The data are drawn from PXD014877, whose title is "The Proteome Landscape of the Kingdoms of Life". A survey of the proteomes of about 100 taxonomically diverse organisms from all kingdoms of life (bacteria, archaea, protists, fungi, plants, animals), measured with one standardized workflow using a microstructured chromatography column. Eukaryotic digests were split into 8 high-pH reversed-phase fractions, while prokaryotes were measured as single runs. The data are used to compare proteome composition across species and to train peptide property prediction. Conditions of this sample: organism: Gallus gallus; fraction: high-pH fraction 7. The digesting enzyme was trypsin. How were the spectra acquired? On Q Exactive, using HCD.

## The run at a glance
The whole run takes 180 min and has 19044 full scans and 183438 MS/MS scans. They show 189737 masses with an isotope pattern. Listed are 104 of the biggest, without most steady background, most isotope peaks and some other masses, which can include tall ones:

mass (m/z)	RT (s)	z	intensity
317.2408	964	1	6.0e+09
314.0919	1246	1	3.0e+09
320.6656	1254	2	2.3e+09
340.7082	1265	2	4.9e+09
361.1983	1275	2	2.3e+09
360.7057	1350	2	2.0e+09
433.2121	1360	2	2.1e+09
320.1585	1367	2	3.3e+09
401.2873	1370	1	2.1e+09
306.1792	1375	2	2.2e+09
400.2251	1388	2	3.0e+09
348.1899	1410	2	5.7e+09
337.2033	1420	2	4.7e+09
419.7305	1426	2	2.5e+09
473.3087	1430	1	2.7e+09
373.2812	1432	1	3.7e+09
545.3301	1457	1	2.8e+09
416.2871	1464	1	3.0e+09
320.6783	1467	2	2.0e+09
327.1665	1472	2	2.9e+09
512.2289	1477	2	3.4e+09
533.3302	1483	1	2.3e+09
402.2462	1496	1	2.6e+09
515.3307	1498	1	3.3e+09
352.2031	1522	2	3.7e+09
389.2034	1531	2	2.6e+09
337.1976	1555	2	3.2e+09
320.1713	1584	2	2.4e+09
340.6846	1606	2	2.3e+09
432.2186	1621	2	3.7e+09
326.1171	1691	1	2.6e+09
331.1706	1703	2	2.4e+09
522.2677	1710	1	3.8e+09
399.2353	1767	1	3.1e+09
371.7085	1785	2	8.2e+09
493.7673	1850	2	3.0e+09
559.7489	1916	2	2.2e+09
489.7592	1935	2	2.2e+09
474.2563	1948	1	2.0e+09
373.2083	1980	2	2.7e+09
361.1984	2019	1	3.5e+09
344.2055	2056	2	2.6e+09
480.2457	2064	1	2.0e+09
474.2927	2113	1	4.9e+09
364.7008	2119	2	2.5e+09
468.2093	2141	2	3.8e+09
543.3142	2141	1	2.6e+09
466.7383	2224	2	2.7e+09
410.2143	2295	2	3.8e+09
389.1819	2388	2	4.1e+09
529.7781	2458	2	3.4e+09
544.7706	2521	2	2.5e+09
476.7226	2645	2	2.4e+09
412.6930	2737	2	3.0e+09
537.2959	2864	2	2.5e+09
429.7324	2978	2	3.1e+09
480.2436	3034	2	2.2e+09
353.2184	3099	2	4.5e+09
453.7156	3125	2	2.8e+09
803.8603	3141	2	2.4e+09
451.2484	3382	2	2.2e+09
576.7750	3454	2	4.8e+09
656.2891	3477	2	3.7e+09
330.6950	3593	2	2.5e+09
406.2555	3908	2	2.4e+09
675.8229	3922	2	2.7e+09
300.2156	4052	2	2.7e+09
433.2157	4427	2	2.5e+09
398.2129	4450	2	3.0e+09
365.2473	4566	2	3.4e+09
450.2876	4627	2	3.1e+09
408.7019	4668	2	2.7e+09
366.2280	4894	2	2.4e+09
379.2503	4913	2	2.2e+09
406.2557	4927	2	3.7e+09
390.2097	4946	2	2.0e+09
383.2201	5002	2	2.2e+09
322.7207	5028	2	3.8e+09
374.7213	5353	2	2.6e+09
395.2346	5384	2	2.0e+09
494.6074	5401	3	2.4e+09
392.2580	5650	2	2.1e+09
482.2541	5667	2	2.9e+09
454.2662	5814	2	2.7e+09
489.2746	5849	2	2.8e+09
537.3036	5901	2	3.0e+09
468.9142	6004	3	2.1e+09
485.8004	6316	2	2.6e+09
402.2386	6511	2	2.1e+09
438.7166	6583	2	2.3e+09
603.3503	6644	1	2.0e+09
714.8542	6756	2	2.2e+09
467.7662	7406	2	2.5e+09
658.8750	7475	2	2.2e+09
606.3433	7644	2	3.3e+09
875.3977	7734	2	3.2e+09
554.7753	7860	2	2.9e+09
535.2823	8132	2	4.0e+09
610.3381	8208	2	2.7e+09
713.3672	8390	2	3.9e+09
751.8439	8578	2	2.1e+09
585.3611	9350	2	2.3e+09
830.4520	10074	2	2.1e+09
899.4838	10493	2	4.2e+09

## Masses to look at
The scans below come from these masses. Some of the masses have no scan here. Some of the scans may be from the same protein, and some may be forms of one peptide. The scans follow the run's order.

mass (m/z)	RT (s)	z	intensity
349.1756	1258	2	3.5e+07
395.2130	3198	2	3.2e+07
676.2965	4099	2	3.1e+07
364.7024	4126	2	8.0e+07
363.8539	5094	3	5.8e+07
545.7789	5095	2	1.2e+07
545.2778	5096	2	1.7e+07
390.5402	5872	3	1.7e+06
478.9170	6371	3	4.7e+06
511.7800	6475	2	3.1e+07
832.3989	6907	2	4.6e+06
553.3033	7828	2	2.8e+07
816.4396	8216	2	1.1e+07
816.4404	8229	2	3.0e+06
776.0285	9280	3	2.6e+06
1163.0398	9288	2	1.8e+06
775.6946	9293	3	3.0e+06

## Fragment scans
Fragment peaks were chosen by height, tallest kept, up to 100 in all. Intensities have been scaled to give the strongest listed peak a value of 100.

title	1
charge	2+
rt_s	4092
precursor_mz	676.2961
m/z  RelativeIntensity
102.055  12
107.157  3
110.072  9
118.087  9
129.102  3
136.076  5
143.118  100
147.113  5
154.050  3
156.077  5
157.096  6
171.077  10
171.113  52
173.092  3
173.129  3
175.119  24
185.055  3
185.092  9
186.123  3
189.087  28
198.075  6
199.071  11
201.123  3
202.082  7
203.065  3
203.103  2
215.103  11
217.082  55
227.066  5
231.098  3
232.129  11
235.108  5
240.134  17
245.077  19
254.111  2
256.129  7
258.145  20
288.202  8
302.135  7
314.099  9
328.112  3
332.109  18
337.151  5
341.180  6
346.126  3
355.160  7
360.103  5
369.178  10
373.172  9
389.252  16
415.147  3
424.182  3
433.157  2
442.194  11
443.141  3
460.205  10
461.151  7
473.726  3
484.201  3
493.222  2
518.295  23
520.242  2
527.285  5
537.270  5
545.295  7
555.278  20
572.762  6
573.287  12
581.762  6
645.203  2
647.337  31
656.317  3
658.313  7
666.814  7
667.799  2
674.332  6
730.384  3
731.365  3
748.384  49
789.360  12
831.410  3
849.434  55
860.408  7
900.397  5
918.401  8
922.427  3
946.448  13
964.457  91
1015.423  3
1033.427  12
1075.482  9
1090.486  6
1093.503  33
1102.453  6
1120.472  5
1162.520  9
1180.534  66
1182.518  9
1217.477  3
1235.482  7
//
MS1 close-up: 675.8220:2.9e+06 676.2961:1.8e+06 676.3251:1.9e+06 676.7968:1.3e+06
Fragment annotation: 118.09 [y1 +V] | 232.13 [y2 +N] | 185.09 [b2 +SP] | 373.17 [b4 +ST] | 460.21 [b5 +S] | 573.29 [b6 +I] | 674.33 [b7 +T] | 789.36 [b8 +D] | 918.40 [b9 +E] | 1033.43 [b10 +D] | 1120.47 [b11 +S] | 215.10 [y2-NH3] | 302.14 [y3-NH3] | 254.11 [b3-H2O] | 355.16 [b4-H2O] | 442.19 [b5-H2O] | 555.28 [b6-H2O] | 656.32 [b7-H2O] | 900.40 [b9-H2O] | 1015.42 [b10-H2O] | 1102.45 [b11-H2O] | 1217.48 [b12-NH3] | 157.10 [a2] | 545.30 [a6] | 102.06 [imm E]
Candidate peptides:
1) SPSTSITDEDSNV - 0.99
From: PPFIA binding protein 1 (PPFIBP1, A0A8V0YIL8)
Apparently also in the isolation window: GLSEDTTEETLR (2+, m/z 675.82): 171.11 [b2] | 175.12 [y1] | 258.15 [b3] | 288.20 [y2] | 389.25 [y3] | 518.30 [y4] | 647.34 [y5] | 748.38 [y6] | 849.43 [y7] | 964.46 [y8] | 1093.50 [y9] | 1180.53 [y10]

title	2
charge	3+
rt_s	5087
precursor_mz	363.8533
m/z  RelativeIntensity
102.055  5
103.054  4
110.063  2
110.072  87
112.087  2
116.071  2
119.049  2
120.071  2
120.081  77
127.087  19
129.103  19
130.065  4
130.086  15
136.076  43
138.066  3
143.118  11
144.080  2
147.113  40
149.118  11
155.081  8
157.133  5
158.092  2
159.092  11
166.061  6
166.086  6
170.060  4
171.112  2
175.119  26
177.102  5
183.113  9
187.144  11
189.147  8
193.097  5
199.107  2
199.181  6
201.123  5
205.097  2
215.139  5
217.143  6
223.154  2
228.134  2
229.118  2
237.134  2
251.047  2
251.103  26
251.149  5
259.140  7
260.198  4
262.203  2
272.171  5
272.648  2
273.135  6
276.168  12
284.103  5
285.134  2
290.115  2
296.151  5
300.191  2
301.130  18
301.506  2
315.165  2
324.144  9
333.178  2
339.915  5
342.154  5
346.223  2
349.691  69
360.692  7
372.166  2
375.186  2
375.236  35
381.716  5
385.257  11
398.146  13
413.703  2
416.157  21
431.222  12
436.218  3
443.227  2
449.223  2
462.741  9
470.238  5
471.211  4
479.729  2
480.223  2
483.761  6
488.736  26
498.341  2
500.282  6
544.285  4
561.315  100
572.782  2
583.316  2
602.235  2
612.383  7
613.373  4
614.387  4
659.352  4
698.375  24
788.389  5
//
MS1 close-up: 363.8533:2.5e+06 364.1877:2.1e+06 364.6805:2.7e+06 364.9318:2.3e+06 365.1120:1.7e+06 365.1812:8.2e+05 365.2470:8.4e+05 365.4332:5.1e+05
Fragment annotation: 175.12 [y1 +R] | 276.17 [y2 +T] | 375.24 [y3 +V] | 561.32 [y4 +W] | 698.38 [y5 +H] | 349.69 [y5++] | 431.22 [y6++ +Y] | 488.74 [y7++ +D] | 229.12 [b2 +LD] | 158.09 [y1-NH3] | 259.14 [y2-NH3] | 544.29 [y4-NH3] | 272.65 [y4-NH3++] | 479.73 [y7-H2O++] | 480.22 [y7-NH3++] | 201.12 [a2] | 273.14 [int YH-CO] | 296.15 [int HW-CO] | 301.13 [int YH] | 324.14 [int HW] | 416.16 [int DYH] | 602.24 [int DYHW] | 110.07 [imm H] | 112.09 [imm R-NH3] | 136.08 [imm Y] | 159.09 [imm W]
Candidate peptides:
1) LDYHWVTR - 0.99
From: PPFIA binding protein 1 (PPFIBP1, A0A8V0YIL8)

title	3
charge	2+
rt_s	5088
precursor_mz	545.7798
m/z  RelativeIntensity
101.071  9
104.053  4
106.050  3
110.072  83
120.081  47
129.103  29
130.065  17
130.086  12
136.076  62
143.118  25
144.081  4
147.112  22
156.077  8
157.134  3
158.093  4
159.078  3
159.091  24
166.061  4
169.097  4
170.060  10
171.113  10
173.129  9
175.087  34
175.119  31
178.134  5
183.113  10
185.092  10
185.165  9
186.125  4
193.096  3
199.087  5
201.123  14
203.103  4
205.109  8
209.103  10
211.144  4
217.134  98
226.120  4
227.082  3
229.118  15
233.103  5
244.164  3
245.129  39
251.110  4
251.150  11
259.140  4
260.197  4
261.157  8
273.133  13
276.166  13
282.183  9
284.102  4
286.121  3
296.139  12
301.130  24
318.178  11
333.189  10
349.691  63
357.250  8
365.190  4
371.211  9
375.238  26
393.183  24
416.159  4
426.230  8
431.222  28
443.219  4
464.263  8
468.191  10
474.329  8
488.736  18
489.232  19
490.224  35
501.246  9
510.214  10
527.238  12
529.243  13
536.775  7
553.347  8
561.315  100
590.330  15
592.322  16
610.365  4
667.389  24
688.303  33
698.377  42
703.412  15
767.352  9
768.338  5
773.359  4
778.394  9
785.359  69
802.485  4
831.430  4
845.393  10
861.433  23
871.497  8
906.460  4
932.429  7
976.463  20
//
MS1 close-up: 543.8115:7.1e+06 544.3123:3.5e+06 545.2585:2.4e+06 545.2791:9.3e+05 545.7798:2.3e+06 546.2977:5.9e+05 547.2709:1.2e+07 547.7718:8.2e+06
Fragment annotation: 175.12 [y1 +R] | 276.17 [y2 +T] | 375.24 [y3 +V] | 561.32 [y4 +W] | 698.38 [y5 +H] | 349.69 [y5++] | 861.43 [y6 +Y] | 431.22 [y6++] | 976.46 [y7 +D] | 488.74 [y7++] | 229.12 [b2 +LD] | 529.24 [b4 +YH] | 158.09 [y1-NH3] | 259.14 [y2-NH3] | 201.12 [a2] | 501.25 [a4] | 416.16 [int DYH] | 110.07 [imm H] | 136.08 [imm Y] | 159.09 [imm W]
Candidate peptides:
1) LDYHWVTR at M+1 - 0.99
From: PPFIA binding protein 1 (PPFIBP1, A0A8V0YIL8)

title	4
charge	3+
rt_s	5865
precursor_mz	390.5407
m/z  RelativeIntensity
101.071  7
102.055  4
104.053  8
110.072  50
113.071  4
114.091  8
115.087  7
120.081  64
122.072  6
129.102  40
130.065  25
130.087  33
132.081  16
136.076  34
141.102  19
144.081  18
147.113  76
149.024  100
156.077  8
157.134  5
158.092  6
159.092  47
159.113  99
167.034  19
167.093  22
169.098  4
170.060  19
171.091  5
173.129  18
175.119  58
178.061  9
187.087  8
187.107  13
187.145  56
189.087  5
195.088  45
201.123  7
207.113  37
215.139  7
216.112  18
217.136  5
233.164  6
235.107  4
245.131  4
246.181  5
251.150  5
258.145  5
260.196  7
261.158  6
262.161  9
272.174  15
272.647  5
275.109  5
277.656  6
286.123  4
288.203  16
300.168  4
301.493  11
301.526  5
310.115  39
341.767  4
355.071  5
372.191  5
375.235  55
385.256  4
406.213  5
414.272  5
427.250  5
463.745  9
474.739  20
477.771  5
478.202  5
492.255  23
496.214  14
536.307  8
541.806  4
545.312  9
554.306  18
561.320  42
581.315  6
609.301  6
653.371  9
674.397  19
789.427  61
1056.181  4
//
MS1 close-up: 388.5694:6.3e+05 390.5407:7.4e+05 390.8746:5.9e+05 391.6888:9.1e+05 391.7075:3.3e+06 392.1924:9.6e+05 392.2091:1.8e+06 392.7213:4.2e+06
Fragment annotation: 175.12 [y1 +R] | 288.20 [y2 +L] | 375.24 [y3 +S] | 561.32 [y4 +W] | 674.40 [y5 +I] | 789.43 [y6 +D] | 463.75 [y7++ +H] | 492.26 [y8++ +G] | 187.11 [b2 +SV] | 496.21 [b5 +GHD] | 609.30 [b6 +I] | 158.09 [y1-NH3] | 272.65 [y4-NH3++] | 169.10 [b2-H2O] | 478.20 [b5-H2O] | 159.11 [a2] | 310.12 [int GHD] | 110.07 [imm H] | 159.09 [imm W]
Candidate peptides:
1) SVGHDIWSLR - 0.99
From: CACN subunit beta associated regulatory protein (CBARP, A0A8V1ABP0)

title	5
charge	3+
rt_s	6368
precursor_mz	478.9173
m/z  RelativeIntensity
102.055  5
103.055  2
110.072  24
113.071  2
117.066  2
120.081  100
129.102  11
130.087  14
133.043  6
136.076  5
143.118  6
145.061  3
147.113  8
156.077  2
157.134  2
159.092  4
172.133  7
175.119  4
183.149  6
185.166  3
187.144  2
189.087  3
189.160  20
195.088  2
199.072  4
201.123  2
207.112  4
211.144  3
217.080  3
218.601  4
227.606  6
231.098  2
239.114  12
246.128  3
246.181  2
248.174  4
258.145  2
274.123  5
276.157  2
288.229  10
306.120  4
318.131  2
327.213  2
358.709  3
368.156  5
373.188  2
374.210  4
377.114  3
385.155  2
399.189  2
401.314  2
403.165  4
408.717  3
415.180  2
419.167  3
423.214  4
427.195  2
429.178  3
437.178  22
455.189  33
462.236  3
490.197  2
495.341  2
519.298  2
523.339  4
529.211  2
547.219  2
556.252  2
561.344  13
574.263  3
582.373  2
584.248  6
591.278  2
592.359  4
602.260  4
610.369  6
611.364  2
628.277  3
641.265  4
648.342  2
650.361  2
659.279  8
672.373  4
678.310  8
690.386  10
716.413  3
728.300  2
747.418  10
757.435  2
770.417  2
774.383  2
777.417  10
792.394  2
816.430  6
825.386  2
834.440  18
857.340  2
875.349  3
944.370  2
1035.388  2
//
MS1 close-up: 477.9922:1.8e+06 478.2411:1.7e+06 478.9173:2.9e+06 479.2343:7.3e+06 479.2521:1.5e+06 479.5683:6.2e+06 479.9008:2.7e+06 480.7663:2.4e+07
Fragment annotation: 147.11 [y1 +K] | 276.16 [y2 +E] | 462.24 [y3 +W] | 591.28 [y4 +E] | 678.31 [y5 +S] | 825.39 [y6 +F] | 327.21 [b3 +GIR] | 523.34 [b5 +PV] | 610.37 [b6 +S] | 757.44 [b7 +F] | 129.10 [y1-H2O] | 130.09 [y1-NH3] | 258.15 [y2-H2O] | 592.36 [b6-H2O] | 143.12 [a2] | 495.34 [a5] | 582.37 [a6] | 403.17 [int SEW] | 102.06 [imm E] | 120.08 [imm F] | 159.09 [imm W]
Candidate peptides:
1) GIRPVSFSEWEK - 0.99
From: NADPH:adrenodoxin oxidoreductase, mitochondrial (FDXR, A0A8V1AJY3)

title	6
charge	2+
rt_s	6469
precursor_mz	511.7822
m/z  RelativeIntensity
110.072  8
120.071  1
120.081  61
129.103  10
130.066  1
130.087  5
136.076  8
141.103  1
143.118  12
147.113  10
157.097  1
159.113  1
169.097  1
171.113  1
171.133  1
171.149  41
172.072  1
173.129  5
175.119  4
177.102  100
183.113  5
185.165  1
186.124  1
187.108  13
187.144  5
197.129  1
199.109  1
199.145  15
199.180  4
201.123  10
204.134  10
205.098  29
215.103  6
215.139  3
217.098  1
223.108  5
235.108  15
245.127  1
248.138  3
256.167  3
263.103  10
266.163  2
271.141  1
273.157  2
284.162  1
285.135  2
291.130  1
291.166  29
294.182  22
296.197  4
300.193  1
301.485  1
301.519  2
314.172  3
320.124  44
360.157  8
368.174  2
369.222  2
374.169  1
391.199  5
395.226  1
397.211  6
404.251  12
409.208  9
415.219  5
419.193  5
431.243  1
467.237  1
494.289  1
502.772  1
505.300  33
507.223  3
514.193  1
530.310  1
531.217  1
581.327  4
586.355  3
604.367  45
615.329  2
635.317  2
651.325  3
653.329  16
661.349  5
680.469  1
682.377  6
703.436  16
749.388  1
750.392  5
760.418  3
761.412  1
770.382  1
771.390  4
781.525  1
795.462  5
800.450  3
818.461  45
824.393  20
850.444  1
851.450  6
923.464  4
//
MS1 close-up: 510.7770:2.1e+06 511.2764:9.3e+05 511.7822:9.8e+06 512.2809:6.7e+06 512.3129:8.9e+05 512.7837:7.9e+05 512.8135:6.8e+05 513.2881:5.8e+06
Fragment annotation: 147.11 [y1 +K] | 204.13 [y2 +G] | 291.17 [y3 +S] | 404.25 [y4 +L] | 505.30 [y5 +T] | 604.37 [y6 +V] | 703.44 [y7 +V] | 818.46 [y8 +D] | 205.10 [b2 +GF] | 320.12 [b3 +D] | 419.19 [b4 +V] | 129.10 [y1-H2O] | 130.09 [y1-NH3] | 186.12 [y2-H2O] | 187.11 [y2-NH3] | 273.16 [y3-H2O] | 586.36 [y6-H2O] | 800.45 [y8-H2O] | 177.10 [a2] | 391.20 [a4] | 502.77 [precursor-H2O++] | 171.15 [int VV-CO] | 173.13 [int VT-CO] | 183.11 [int VT-H2O] | 187.14 [int TL-CO] | 197.13 [int TL-H2O] | 199.15 [int VV] | 201.12 [int VT] | 215.10 [int DV] | 215.14 [int TL] | 235.11 [int FD-CO] | 263.10 [int FD] | 300.19 [int VVT] | 314.17 [int DVV] | 415.22 [int DVVT] | 120.08 [imm F]
Candidate peptides:
1) GFDVVTLSGK - 0.90
From: Nucleoside-triphosphatase, cancer-related (NTPCR, A0A8V0Y4I0)

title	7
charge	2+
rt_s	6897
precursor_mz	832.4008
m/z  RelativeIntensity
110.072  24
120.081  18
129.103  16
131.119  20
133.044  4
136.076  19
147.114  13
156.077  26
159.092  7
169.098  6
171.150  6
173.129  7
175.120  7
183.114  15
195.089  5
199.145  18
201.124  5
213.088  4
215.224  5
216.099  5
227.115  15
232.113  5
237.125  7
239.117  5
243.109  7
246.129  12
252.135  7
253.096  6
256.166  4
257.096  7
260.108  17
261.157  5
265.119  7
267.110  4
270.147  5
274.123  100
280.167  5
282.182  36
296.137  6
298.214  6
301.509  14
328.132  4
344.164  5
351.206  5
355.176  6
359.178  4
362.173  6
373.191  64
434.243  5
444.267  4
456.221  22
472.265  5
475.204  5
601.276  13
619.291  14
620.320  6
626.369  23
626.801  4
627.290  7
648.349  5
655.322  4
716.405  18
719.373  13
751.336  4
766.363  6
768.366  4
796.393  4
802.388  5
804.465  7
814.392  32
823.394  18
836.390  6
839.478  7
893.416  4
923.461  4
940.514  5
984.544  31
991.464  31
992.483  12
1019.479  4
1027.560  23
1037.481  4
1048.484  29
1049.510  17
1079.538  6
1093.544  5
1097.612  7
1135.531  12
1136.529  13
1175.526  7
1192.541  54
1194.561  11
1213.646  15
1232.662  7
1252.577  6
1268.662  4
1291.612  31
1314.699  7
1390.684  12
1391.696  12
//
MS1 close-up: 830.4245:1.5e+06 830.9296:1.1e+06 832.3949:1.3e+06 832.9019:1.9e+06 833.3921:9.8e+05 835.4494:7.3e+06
Fragment annotation: 156.08 [y1 +H] | 355.18 [y3 +AQ] | 456.22 [y4 +T] | 619.29 [y5 +Y] | 766.36 [y6 +F] | 991.46 [y9 +PAG] | 1048.48 [y10 +G] | 1135.53 [y11 +S] | 1192.54 [y12 +G] | 1291.61 [y13 +V] | 1390.68 [y14 +V] | 274.12 [b2 +IC(+57.02)] | 373.19 [b3 +V] | 472.27 [b4 +V] | 267.11 [y2-NH3] | 601.28 [y5-H2O] | 1175.53 [y12-NH3] | 655.32 [b7-H2O] | 246.13 [a2] | 444.27 [a4] | 823.39 [precursor-H2O++] | 169.10 [int PA] | 171.15 [int VV-CO] | 199.15 [int VV] | 232.11 [int C(+57.02)V-CO] | 237.13 [int YT-CO] | 256.17 [int VVG] | 260.11 [int C(+57.02)V] | 265.12 [int YT] | 359.18 [int C(+57.02)VV] | 110.07 [imm H] | 120.08 [imm F] | 133.04 [imm C(cam)] | 136.08 [imm Y] | 1136.53 [y11 isotope] | 1391.70 [y14 isotope]
Candidate peptides:
1) IC(+57.02)VVGSGPAGFYTAQH - 0.99
From: NADPH:adrenodoxin oxidoreductase, mitochondrial (FDXR, A0A8V1AJY3)

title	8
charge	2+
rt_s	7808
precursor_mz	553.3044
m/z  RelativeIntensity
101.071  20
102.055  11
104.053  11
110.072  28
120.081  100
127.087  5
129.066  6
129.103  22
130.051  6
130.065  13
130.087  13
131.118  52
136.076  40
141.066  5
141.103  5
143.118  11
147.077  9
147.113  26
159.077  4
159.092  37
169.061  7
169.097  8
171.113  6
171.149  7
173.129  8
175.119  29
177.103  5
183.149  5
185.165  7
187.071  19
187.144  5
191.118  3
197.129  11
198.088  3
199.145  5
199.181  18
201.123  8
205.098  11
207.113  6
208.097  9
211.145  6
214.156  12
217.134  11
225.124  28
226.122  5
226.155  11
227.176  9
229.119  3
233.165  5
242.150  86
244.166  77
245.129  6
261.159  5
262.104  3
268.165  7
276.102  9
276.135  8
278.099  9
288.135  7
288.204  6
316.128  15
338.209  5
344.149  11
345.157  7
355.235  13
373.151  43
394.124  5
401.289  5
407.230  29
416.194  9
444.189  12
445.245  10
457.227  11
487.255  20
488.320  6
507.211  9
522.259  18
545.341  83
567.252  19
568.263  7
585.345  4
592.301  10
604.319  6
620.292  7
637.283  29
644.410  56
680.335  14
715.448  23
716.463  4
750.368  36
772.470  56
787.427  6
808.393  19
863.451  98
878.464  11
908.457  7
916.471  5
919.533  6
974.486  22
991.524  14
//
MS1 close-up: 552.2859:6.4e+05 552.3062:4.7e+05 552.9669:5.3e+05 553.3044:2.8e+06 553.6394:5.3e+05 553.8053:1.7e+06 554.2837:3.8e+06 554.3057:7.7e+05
Fragment annotation: 175.12 [y1 +R] | 288.20 [y2 +L] | 401.29 [y3 +I] | 488.32 [y4 +S] | 545.34 [y5 +G] | 644.41 [y6 +V] | 715.45 [y7 +A] | 772.47 [y8 +G] | 919.53 [y9 +F] | 187.07 [b2 +EG] | 169.06 [b2-H2O] | 316.13 [b3-H2O] | 373.15 [b4-H2O] | 444.19 [b5-H2O] | 102.06 [a1] | 159.08 [a2] | 276.14 [int FGA] | 120.08 [imm F]
Candidate peptides:
1) EGFGAVGSILR - 0.99
From: NADPH:adrenodoxin oxidoreductase, mitochondrial (FDXR, A0A8V1AJY3)

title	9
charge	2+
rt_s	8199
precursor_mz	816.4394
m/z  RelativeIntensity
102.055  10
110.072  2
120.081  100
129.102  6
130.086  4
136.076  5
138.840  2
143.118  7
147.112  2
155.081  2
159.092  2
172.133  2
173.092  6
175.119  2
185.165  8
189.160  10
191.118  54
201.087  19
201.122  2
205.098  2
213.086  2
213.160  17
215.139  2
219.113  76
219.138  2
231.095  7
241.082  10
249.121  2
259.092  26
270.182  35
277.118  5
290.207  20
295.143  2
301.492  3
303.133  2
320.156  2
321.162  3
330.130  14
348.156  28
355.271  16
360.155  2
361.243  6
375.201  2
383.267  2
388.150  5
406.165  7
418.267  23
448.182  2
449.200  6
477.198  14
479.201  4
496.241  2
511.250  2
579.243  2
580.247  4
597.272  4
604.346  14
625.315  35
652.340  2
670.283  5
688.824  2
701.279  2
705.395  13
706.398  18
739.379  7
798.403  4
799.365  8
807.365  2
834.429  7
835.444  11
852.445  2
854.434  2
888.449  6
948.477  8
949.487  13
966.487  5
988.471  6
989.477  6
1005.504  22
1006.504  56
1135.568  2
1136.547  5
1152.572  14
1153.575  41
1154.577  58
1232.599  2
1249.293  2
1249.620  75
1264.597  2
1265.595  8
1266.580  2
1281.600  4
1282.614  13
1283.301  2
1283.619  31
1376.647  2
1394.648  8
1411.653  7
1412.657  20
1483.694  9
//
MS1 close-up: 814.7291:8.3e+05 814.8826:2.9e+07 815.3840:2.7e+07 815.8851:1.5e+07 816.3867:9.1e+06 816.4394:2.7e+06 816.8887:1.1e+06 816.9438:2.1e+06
Fragment annotation: 175.12 [y1 +R] | 652.34 [y6] | 739.38 [y7 +S] | 852.45 [y8 +L] | 966.49 [y9 +N] | 1152.57 [y11 +GE] | 1249.62 [y12 +P] | 625.32 [y12++] | 213.16 [b2 +VL] | 270.18 [b3 +G] | 383.27 [b4 +I] | 835.44 [y8-NH3] | 948.48 [y9-H2O] | 949.49 [y9-NH3] | 1232.60 [y12-NH3] | 185.17 [a2] | 355.27 [a4] | 511.25 [int PGENL] | 102.06 [imm E] | 136.08 [imm Y]
Candidate peptides:
1) VLGIPGENLSGVYSAR - 0.99
From: NADPH:adrenodoxin oxidoreductase, mitochondrial (FDXR, A0A8V1AJY3)

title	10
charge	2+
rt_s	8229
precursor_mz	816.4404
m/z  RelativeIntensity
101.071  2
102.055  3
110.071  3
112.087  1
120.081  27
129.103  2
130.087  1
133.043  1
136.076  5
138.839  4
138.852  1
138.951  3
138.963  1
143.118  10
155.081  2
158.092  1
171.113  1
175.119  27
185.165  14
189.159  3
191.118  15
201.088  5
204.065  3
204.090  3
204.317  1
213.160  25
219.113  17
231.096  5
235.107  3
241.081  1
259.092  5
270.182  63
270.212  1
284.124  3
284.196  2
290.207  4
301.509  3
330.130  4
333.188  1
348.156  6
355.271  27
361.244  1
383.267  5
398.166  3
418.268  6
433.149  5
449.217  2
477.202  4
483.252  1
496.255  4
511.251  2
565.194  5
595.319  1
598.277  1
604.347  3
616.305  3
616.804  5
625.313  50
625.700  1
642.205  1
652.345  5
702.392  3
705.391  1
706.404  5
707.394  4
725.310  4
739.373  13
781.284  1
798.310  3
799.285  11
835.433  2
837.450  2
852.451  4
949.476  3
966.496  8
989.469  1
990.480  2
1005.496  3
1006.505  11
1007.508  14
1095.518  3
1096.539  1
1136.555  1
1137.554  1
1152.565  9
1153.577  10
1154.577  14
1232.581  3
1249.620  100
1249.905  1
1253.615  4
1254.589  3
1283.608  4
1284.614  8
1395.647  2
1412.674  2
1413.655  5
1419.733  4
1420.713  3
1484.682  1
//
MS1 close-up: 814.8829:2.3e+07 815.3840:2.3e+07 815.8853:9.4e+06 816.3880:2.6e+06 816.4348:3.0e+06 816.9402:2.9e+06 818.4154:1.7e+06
The same precursor as scan 9. Recurring here: scan 9's y1, y6, y7, y8, y9, y11, y12 and y12++.
Fragment annotation: 175.12 [y1 +R] | 333.19 [y3 +SA] | 496.26 [y4 +Y] | 595.32 [y5 +V] | 652.35 [y6 +G] | 739.37 [y7 +S] | 852.45 [y8 +L] | 966.50 [y9 +N] | 1152.57 [y11 +GE] | 1249.62 [y12 +P] | 625.31 [y12++] | 1419.73 [y14 +GI] | 213.16 [b2 +VL] | 270.18 [b3 +G] | 383.27 [b4 +I] | 158.09 [y1-NH3] | 835.43 [y8-NH3] | 949.48 [y9-NH3] | 1232.58 [y12-NH3] | 616.31 [y12-H2O++] | 616.80 [y12-NH3++] | 185.17 [a2] | 355.27 [a4] | 143.12 [int LG-CO] | 155.08 [int PG] | 171.11 [int LG] | 284.12 [int PGE] | 284.20 [int LGI] | 398.17 [int PGEN] | 511.25 [int PGENL] | 102.06 [imm E] | 112.09 [imm R-NH3] | 136.08 [imm Y] | 1153.58 [y11 isotope]
Candidate peptides:
1) VLGIPGENLSGVYSAR - 0.99
From: NADPH:adrenodoxin oxidoreductase, mitochondrial (FDXR, A0A8V1AJY3)

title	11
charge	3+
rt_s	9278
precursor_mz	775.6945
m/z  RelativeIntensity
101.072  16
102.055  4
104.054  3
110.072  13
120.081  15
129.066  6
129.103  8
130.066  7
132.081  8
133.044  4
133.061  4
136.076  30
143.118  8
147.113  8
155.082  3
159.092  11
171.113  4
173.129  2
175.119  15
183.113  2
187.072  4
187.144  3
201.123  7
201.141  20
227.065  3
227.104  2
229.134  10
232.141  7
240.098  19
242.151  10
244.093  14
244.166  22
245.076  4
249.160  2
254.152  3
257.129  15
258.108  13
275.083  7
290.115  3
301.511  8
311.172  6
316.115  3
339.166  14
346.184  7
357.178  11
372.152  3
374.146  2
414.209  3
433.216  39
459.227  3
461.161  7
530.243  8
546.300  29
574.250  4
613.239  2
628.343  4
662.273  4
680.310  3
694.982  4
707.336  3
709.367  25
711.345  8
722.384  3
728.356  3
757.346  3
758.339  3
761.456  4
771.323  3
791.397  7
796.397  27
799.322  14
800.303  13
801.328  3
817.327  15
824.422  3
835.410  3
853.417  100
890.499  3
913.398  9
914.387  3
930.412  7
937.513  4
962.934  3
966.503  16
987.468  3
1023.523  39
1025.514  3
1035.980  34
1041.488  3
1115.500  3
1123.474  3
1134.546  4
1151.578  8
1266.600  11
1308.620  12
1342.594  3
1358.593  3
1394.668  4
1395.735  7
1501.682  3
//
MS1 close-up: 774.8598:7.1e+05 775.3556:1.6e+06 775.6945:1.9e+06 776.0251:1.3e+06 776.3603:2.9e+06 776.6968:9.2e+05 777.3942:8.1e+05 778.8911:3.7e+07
Fragment annotation: 175.12 [y1 +R] | 232.14 [y2 +G] | 346.18 [y3 +N] | 433.22 [y4 +S] | 546.30 [y5 +I] | 709.37 [y6 +Y] | 796.40 [y7 +S] | 853.42 [y8 +G] | 966.50 [y9 +L] | 1023.52 [y10 +G] | 1151.58 [y11 +Q] | 1266.60 [y12 +D] | 1394.67 [y13 +Q] | 258.11 [b2 +EQ] | 357.18 [b3 +V] | 817.33 [b6 +C(+57.02)NW] | 930.41 [b7 +L] | 1358.59 [b11] | 835.41 [y8-H2O] | 1134.55 [y11-NH3] | 240.10 [b2-H2O] | 339.17 [b3-H2O] | 613.24 [b5-H2O] | 799.32 [b6-H2O] | 800.30 [b6-NH3] | 913.40 [b7-NH3] | 102.06 [a1] | 143.12 [int GL-CO] | 171.11 [int GL] | 173.13 [int IS-CO] | 183.11 [int IS-H2O] | 201.12 [int IS] | 242.15 [int LQ] | 244.09 [int QD] | 275.08 [int C(+57.02)N] | 372.15 [int QDQ] | 461.16 [int C(+57.02)NW] | 101.07 [imm Q] | 133.04 [imm C(cam)] | 136.08 [imm Y] | 159.09 [imm W]
Candidate peptides:
1) EQVC(+57.02)NWLQDQGLGSYISNGR at M+1 - 0.99
From: PPFIA binding protein 1 (PPFIBP1, A0A8V0YIL8)

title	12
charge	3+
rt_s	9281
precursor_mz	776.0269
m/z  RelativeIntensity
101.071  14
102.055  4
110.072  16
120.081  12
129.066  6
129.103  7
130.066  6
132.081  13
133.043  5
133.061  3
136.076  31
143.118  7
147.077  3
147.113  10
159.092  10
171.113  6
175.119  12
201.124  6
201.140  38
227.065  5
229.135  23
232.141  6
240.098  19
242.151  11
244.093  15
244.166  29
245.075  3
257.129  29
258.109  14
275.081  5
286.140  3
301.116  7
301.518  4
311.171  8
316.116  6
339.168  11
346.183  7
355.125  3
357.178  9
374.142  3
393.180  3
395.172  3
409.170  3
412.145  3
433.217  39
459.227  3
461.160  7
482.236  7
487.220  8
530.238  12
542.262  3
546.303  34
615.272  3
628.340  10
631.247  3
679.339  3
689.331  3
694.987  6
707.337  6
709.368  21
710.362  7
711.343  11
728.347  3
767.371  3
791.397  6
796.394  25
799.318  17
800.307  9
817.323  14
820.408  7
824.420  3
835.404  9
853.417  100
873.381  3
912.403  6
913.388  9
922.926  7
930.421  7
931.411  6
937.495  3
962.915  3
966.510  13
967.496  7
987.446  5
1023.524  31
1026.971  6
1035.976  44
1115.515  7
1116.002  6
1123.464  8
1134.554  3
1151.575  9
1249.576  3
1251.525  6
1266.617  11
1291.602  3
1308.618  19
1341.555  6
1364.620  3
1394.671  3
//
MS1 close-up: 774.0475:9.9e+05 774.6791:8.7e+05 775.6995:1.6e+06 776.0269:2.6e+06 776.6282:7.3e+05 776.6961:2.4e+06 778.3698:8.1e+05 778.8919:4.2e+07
Fragment annotation: 175.12 [y1 +R] | 232.14 [y2 +G] | 346.18 [y3 +N] | 433.22 [y4 +S] | 546.30 [y5 +I] | 709.37 [y6 +Y] | 796.39 [y7 +S] | 853.42 [y8 +G] | 966.51 [y9 +L] | 1023.52 [y10 +G] | 1151.58 [y11 +Q] | 1266.62 [y12 +D] | 1394.67 [y13 +Q] | 258.11 [b2 +EQ] | 357.18 [b3 +V] | 631.25 [b5 +C(+57.02)N] | 817.32 [b6 +W] | 930.42 [b7 +L] | 835.40 [y8-H2O] | 1134.55 [y11-NH3] | 1249.58 [y12-NH3] | 689.33 [y13-NH3++] | 240.10 [b2-H2O] | 339.17 [b3-H2O] | 799.32 [b6-H2O] | 800.31 [b6-NH3] | 912.40 [b7-H2O] | 913.39 [b7-NH3] | 1341.56 [b11-NH3] | 102.06 [a1] | 143.12 [int GL-CO] | 171.11 [int GL] | 201.12 [int IS] | 242.15 [int LQ] | 244.09 [int QD] | 275.08 [int C(+57.02)N] | 301.12 [int DQG] | 461.16 [int C(+57.02)NW] | 101.07 [imm Q] | 133.04 [imm C(cam)] | 136.08 [imm Y] | 159.09 [imm W]
Candidate peptides:
1) EQVC(+57.02)NWLQDQGLGSYISNGR at M+2 - 0.75
2) EQVC(+57.02)NWLQ(+0.98)DQGLGSYISNGR at M+1 - 0.15
From: PPFIA binding protein 1 (PPFIBP1, A0A8V0YIL8)

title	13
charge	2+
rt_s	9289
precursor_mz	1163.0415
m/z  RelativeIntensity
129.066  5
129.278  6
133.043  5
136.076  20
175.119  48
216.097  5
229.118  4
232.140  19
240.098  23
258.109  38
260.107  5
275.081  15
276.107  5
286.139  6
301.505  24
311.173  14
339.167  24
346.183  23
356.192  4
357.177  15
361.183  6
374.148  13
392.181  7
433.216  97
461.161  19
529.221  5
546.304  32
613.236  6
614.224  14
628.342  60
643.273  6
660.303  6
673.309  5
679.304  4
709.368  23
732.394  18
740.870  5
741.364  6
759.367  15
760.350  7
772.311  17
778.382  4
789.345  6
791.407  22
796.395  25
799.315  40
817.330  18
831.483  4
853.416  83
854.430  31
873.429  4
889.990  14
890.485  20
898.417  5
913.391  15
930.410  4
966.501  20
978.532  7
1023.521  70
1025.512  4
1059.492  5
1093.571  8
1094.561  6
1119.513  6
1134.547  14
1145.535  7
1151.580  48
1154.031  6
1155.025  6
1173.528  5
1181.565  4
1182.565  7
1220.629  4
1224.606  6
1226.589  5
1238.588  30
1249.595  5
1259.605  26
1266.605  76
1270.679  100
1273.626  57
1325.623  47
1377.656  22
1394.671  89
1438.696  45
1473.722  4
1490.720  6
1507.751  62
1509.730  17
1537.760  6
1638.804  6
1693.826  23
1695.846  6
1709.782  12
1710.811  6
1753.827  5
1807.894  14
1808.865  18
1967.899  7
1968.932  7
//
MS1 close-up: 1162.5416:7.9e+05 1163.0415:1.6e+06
Fragment annotation: 175.12 [y1 +R] | 232.14 [y2 +G] | 346.18 [y3 +N] | 433.22 [y4 +S] | 546.30 [y5 +I] | 709.37 [y6 +Y] | 796.40 [y7 +S] | 853.42 [y8 +G] | 966.50 [y9 +L] | 1023.52 [y10 +G] | 1151.58 [y11 +Q] | 1266.61 [y12 +D] | 1394.67 [y13 +Q] | 1507.75 [y14 +L] | 1693.83 [y15 +W] | 1967.90 [y17 +C(+57.02)N] | 258.11 [b2 +EQ] | 357.18 [b3 +V] | 817.33 [b6 +C(+57.02)NW] | 930.41 [b7 +L] | 778.38 [y7-H2O] | 1134.55 [y11-NH3] | 1490.72 [y14-NH3] | 240.10 [b2-H2O] | 339.17 [b3-H2O] | 613.24 [b5-H2O] | 614.22 [b5-NH3] | 799.32 [b6-H2O] | 913.39 [b7-NH3] | 1154.03 [precursor-NH3++] | 260.11 [int VC(+57.02)] | 275.08 [int C(+57.02)N] | 356.19 [int QGLG] | 374.15 [int VC(+57.02)N] | 461.16 [int C(+57.02)NW] | 133.04 [imm C(cam)] | 136.08 [imm Y]
Candidate peptides:
1) EQVC(+57.02)NWLQDQGLGSYISNGR at M+1 - 0.99
From: PPFIA binding protein 1 (PPFIBP1, A0A8V0YIL8)

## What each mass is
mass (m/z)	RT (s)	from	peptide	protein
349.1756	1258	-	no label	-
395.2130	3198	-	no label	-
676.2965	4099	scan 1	SPSTSITDEDSNV	PPFIBP1
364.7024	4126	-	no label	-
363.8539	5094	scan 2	LDYHWVTR	PPFIBP1
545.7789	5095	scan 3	LDYHWVTR at M+1	PPFIBP1
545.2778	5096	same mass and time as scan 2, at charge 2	LDYHWVTR	PPFIBP1
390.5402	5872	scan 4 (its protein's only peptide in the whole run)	SVGHDIWSLR	CBARP (rests on one peptide)
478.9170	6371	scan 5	GIRPVSFSEWEK	FDXR
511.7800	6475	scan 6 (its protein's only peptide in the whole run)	GFDVVTLSGK	NTPCR (rests on one peptide)
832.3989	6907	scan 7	IC(+57.02)VVGSGPAGFYTAQH	FDXR
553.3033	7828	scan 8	EGFGAVGSILR	FDXR
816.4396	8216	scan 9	VLGIPGENLSGVYSAR	FDXR
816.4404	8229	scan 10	VLGIPGENLSGVYSAR	FDXR
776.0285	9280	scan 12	EQVC(+57.02)NWLQDQGLGSYISNGR at M+2 (uncertain)	PPFIBP1
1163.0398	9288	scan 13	EQVC(+57.02)NWLQDQGLGSYISNGR at M+1	PPFIBP1
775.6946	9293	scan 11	EQVC(+57.02)NWLQDQGLGSYISNGR at M+1	PPFIBP1

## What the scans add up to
- Scans 1, 2, 3, 11, 12 and 13: 3 peptides of PPFIA binding protein 1 (PPFIBP1, A0A8V0YIL8). These scans cover residues 678-697, 747-754 and 1027-1039 of its 1039 residues.
- Scans 5, 7, 8, 9 and 10: 4 peptides of NADPH:adrenodoxin oxidoreductase, mitochondrial (FDXR, A0A8V1AJY3). These scans cover residues 105-120, 205-220, 502-512 and 515-526 of its 557 residues.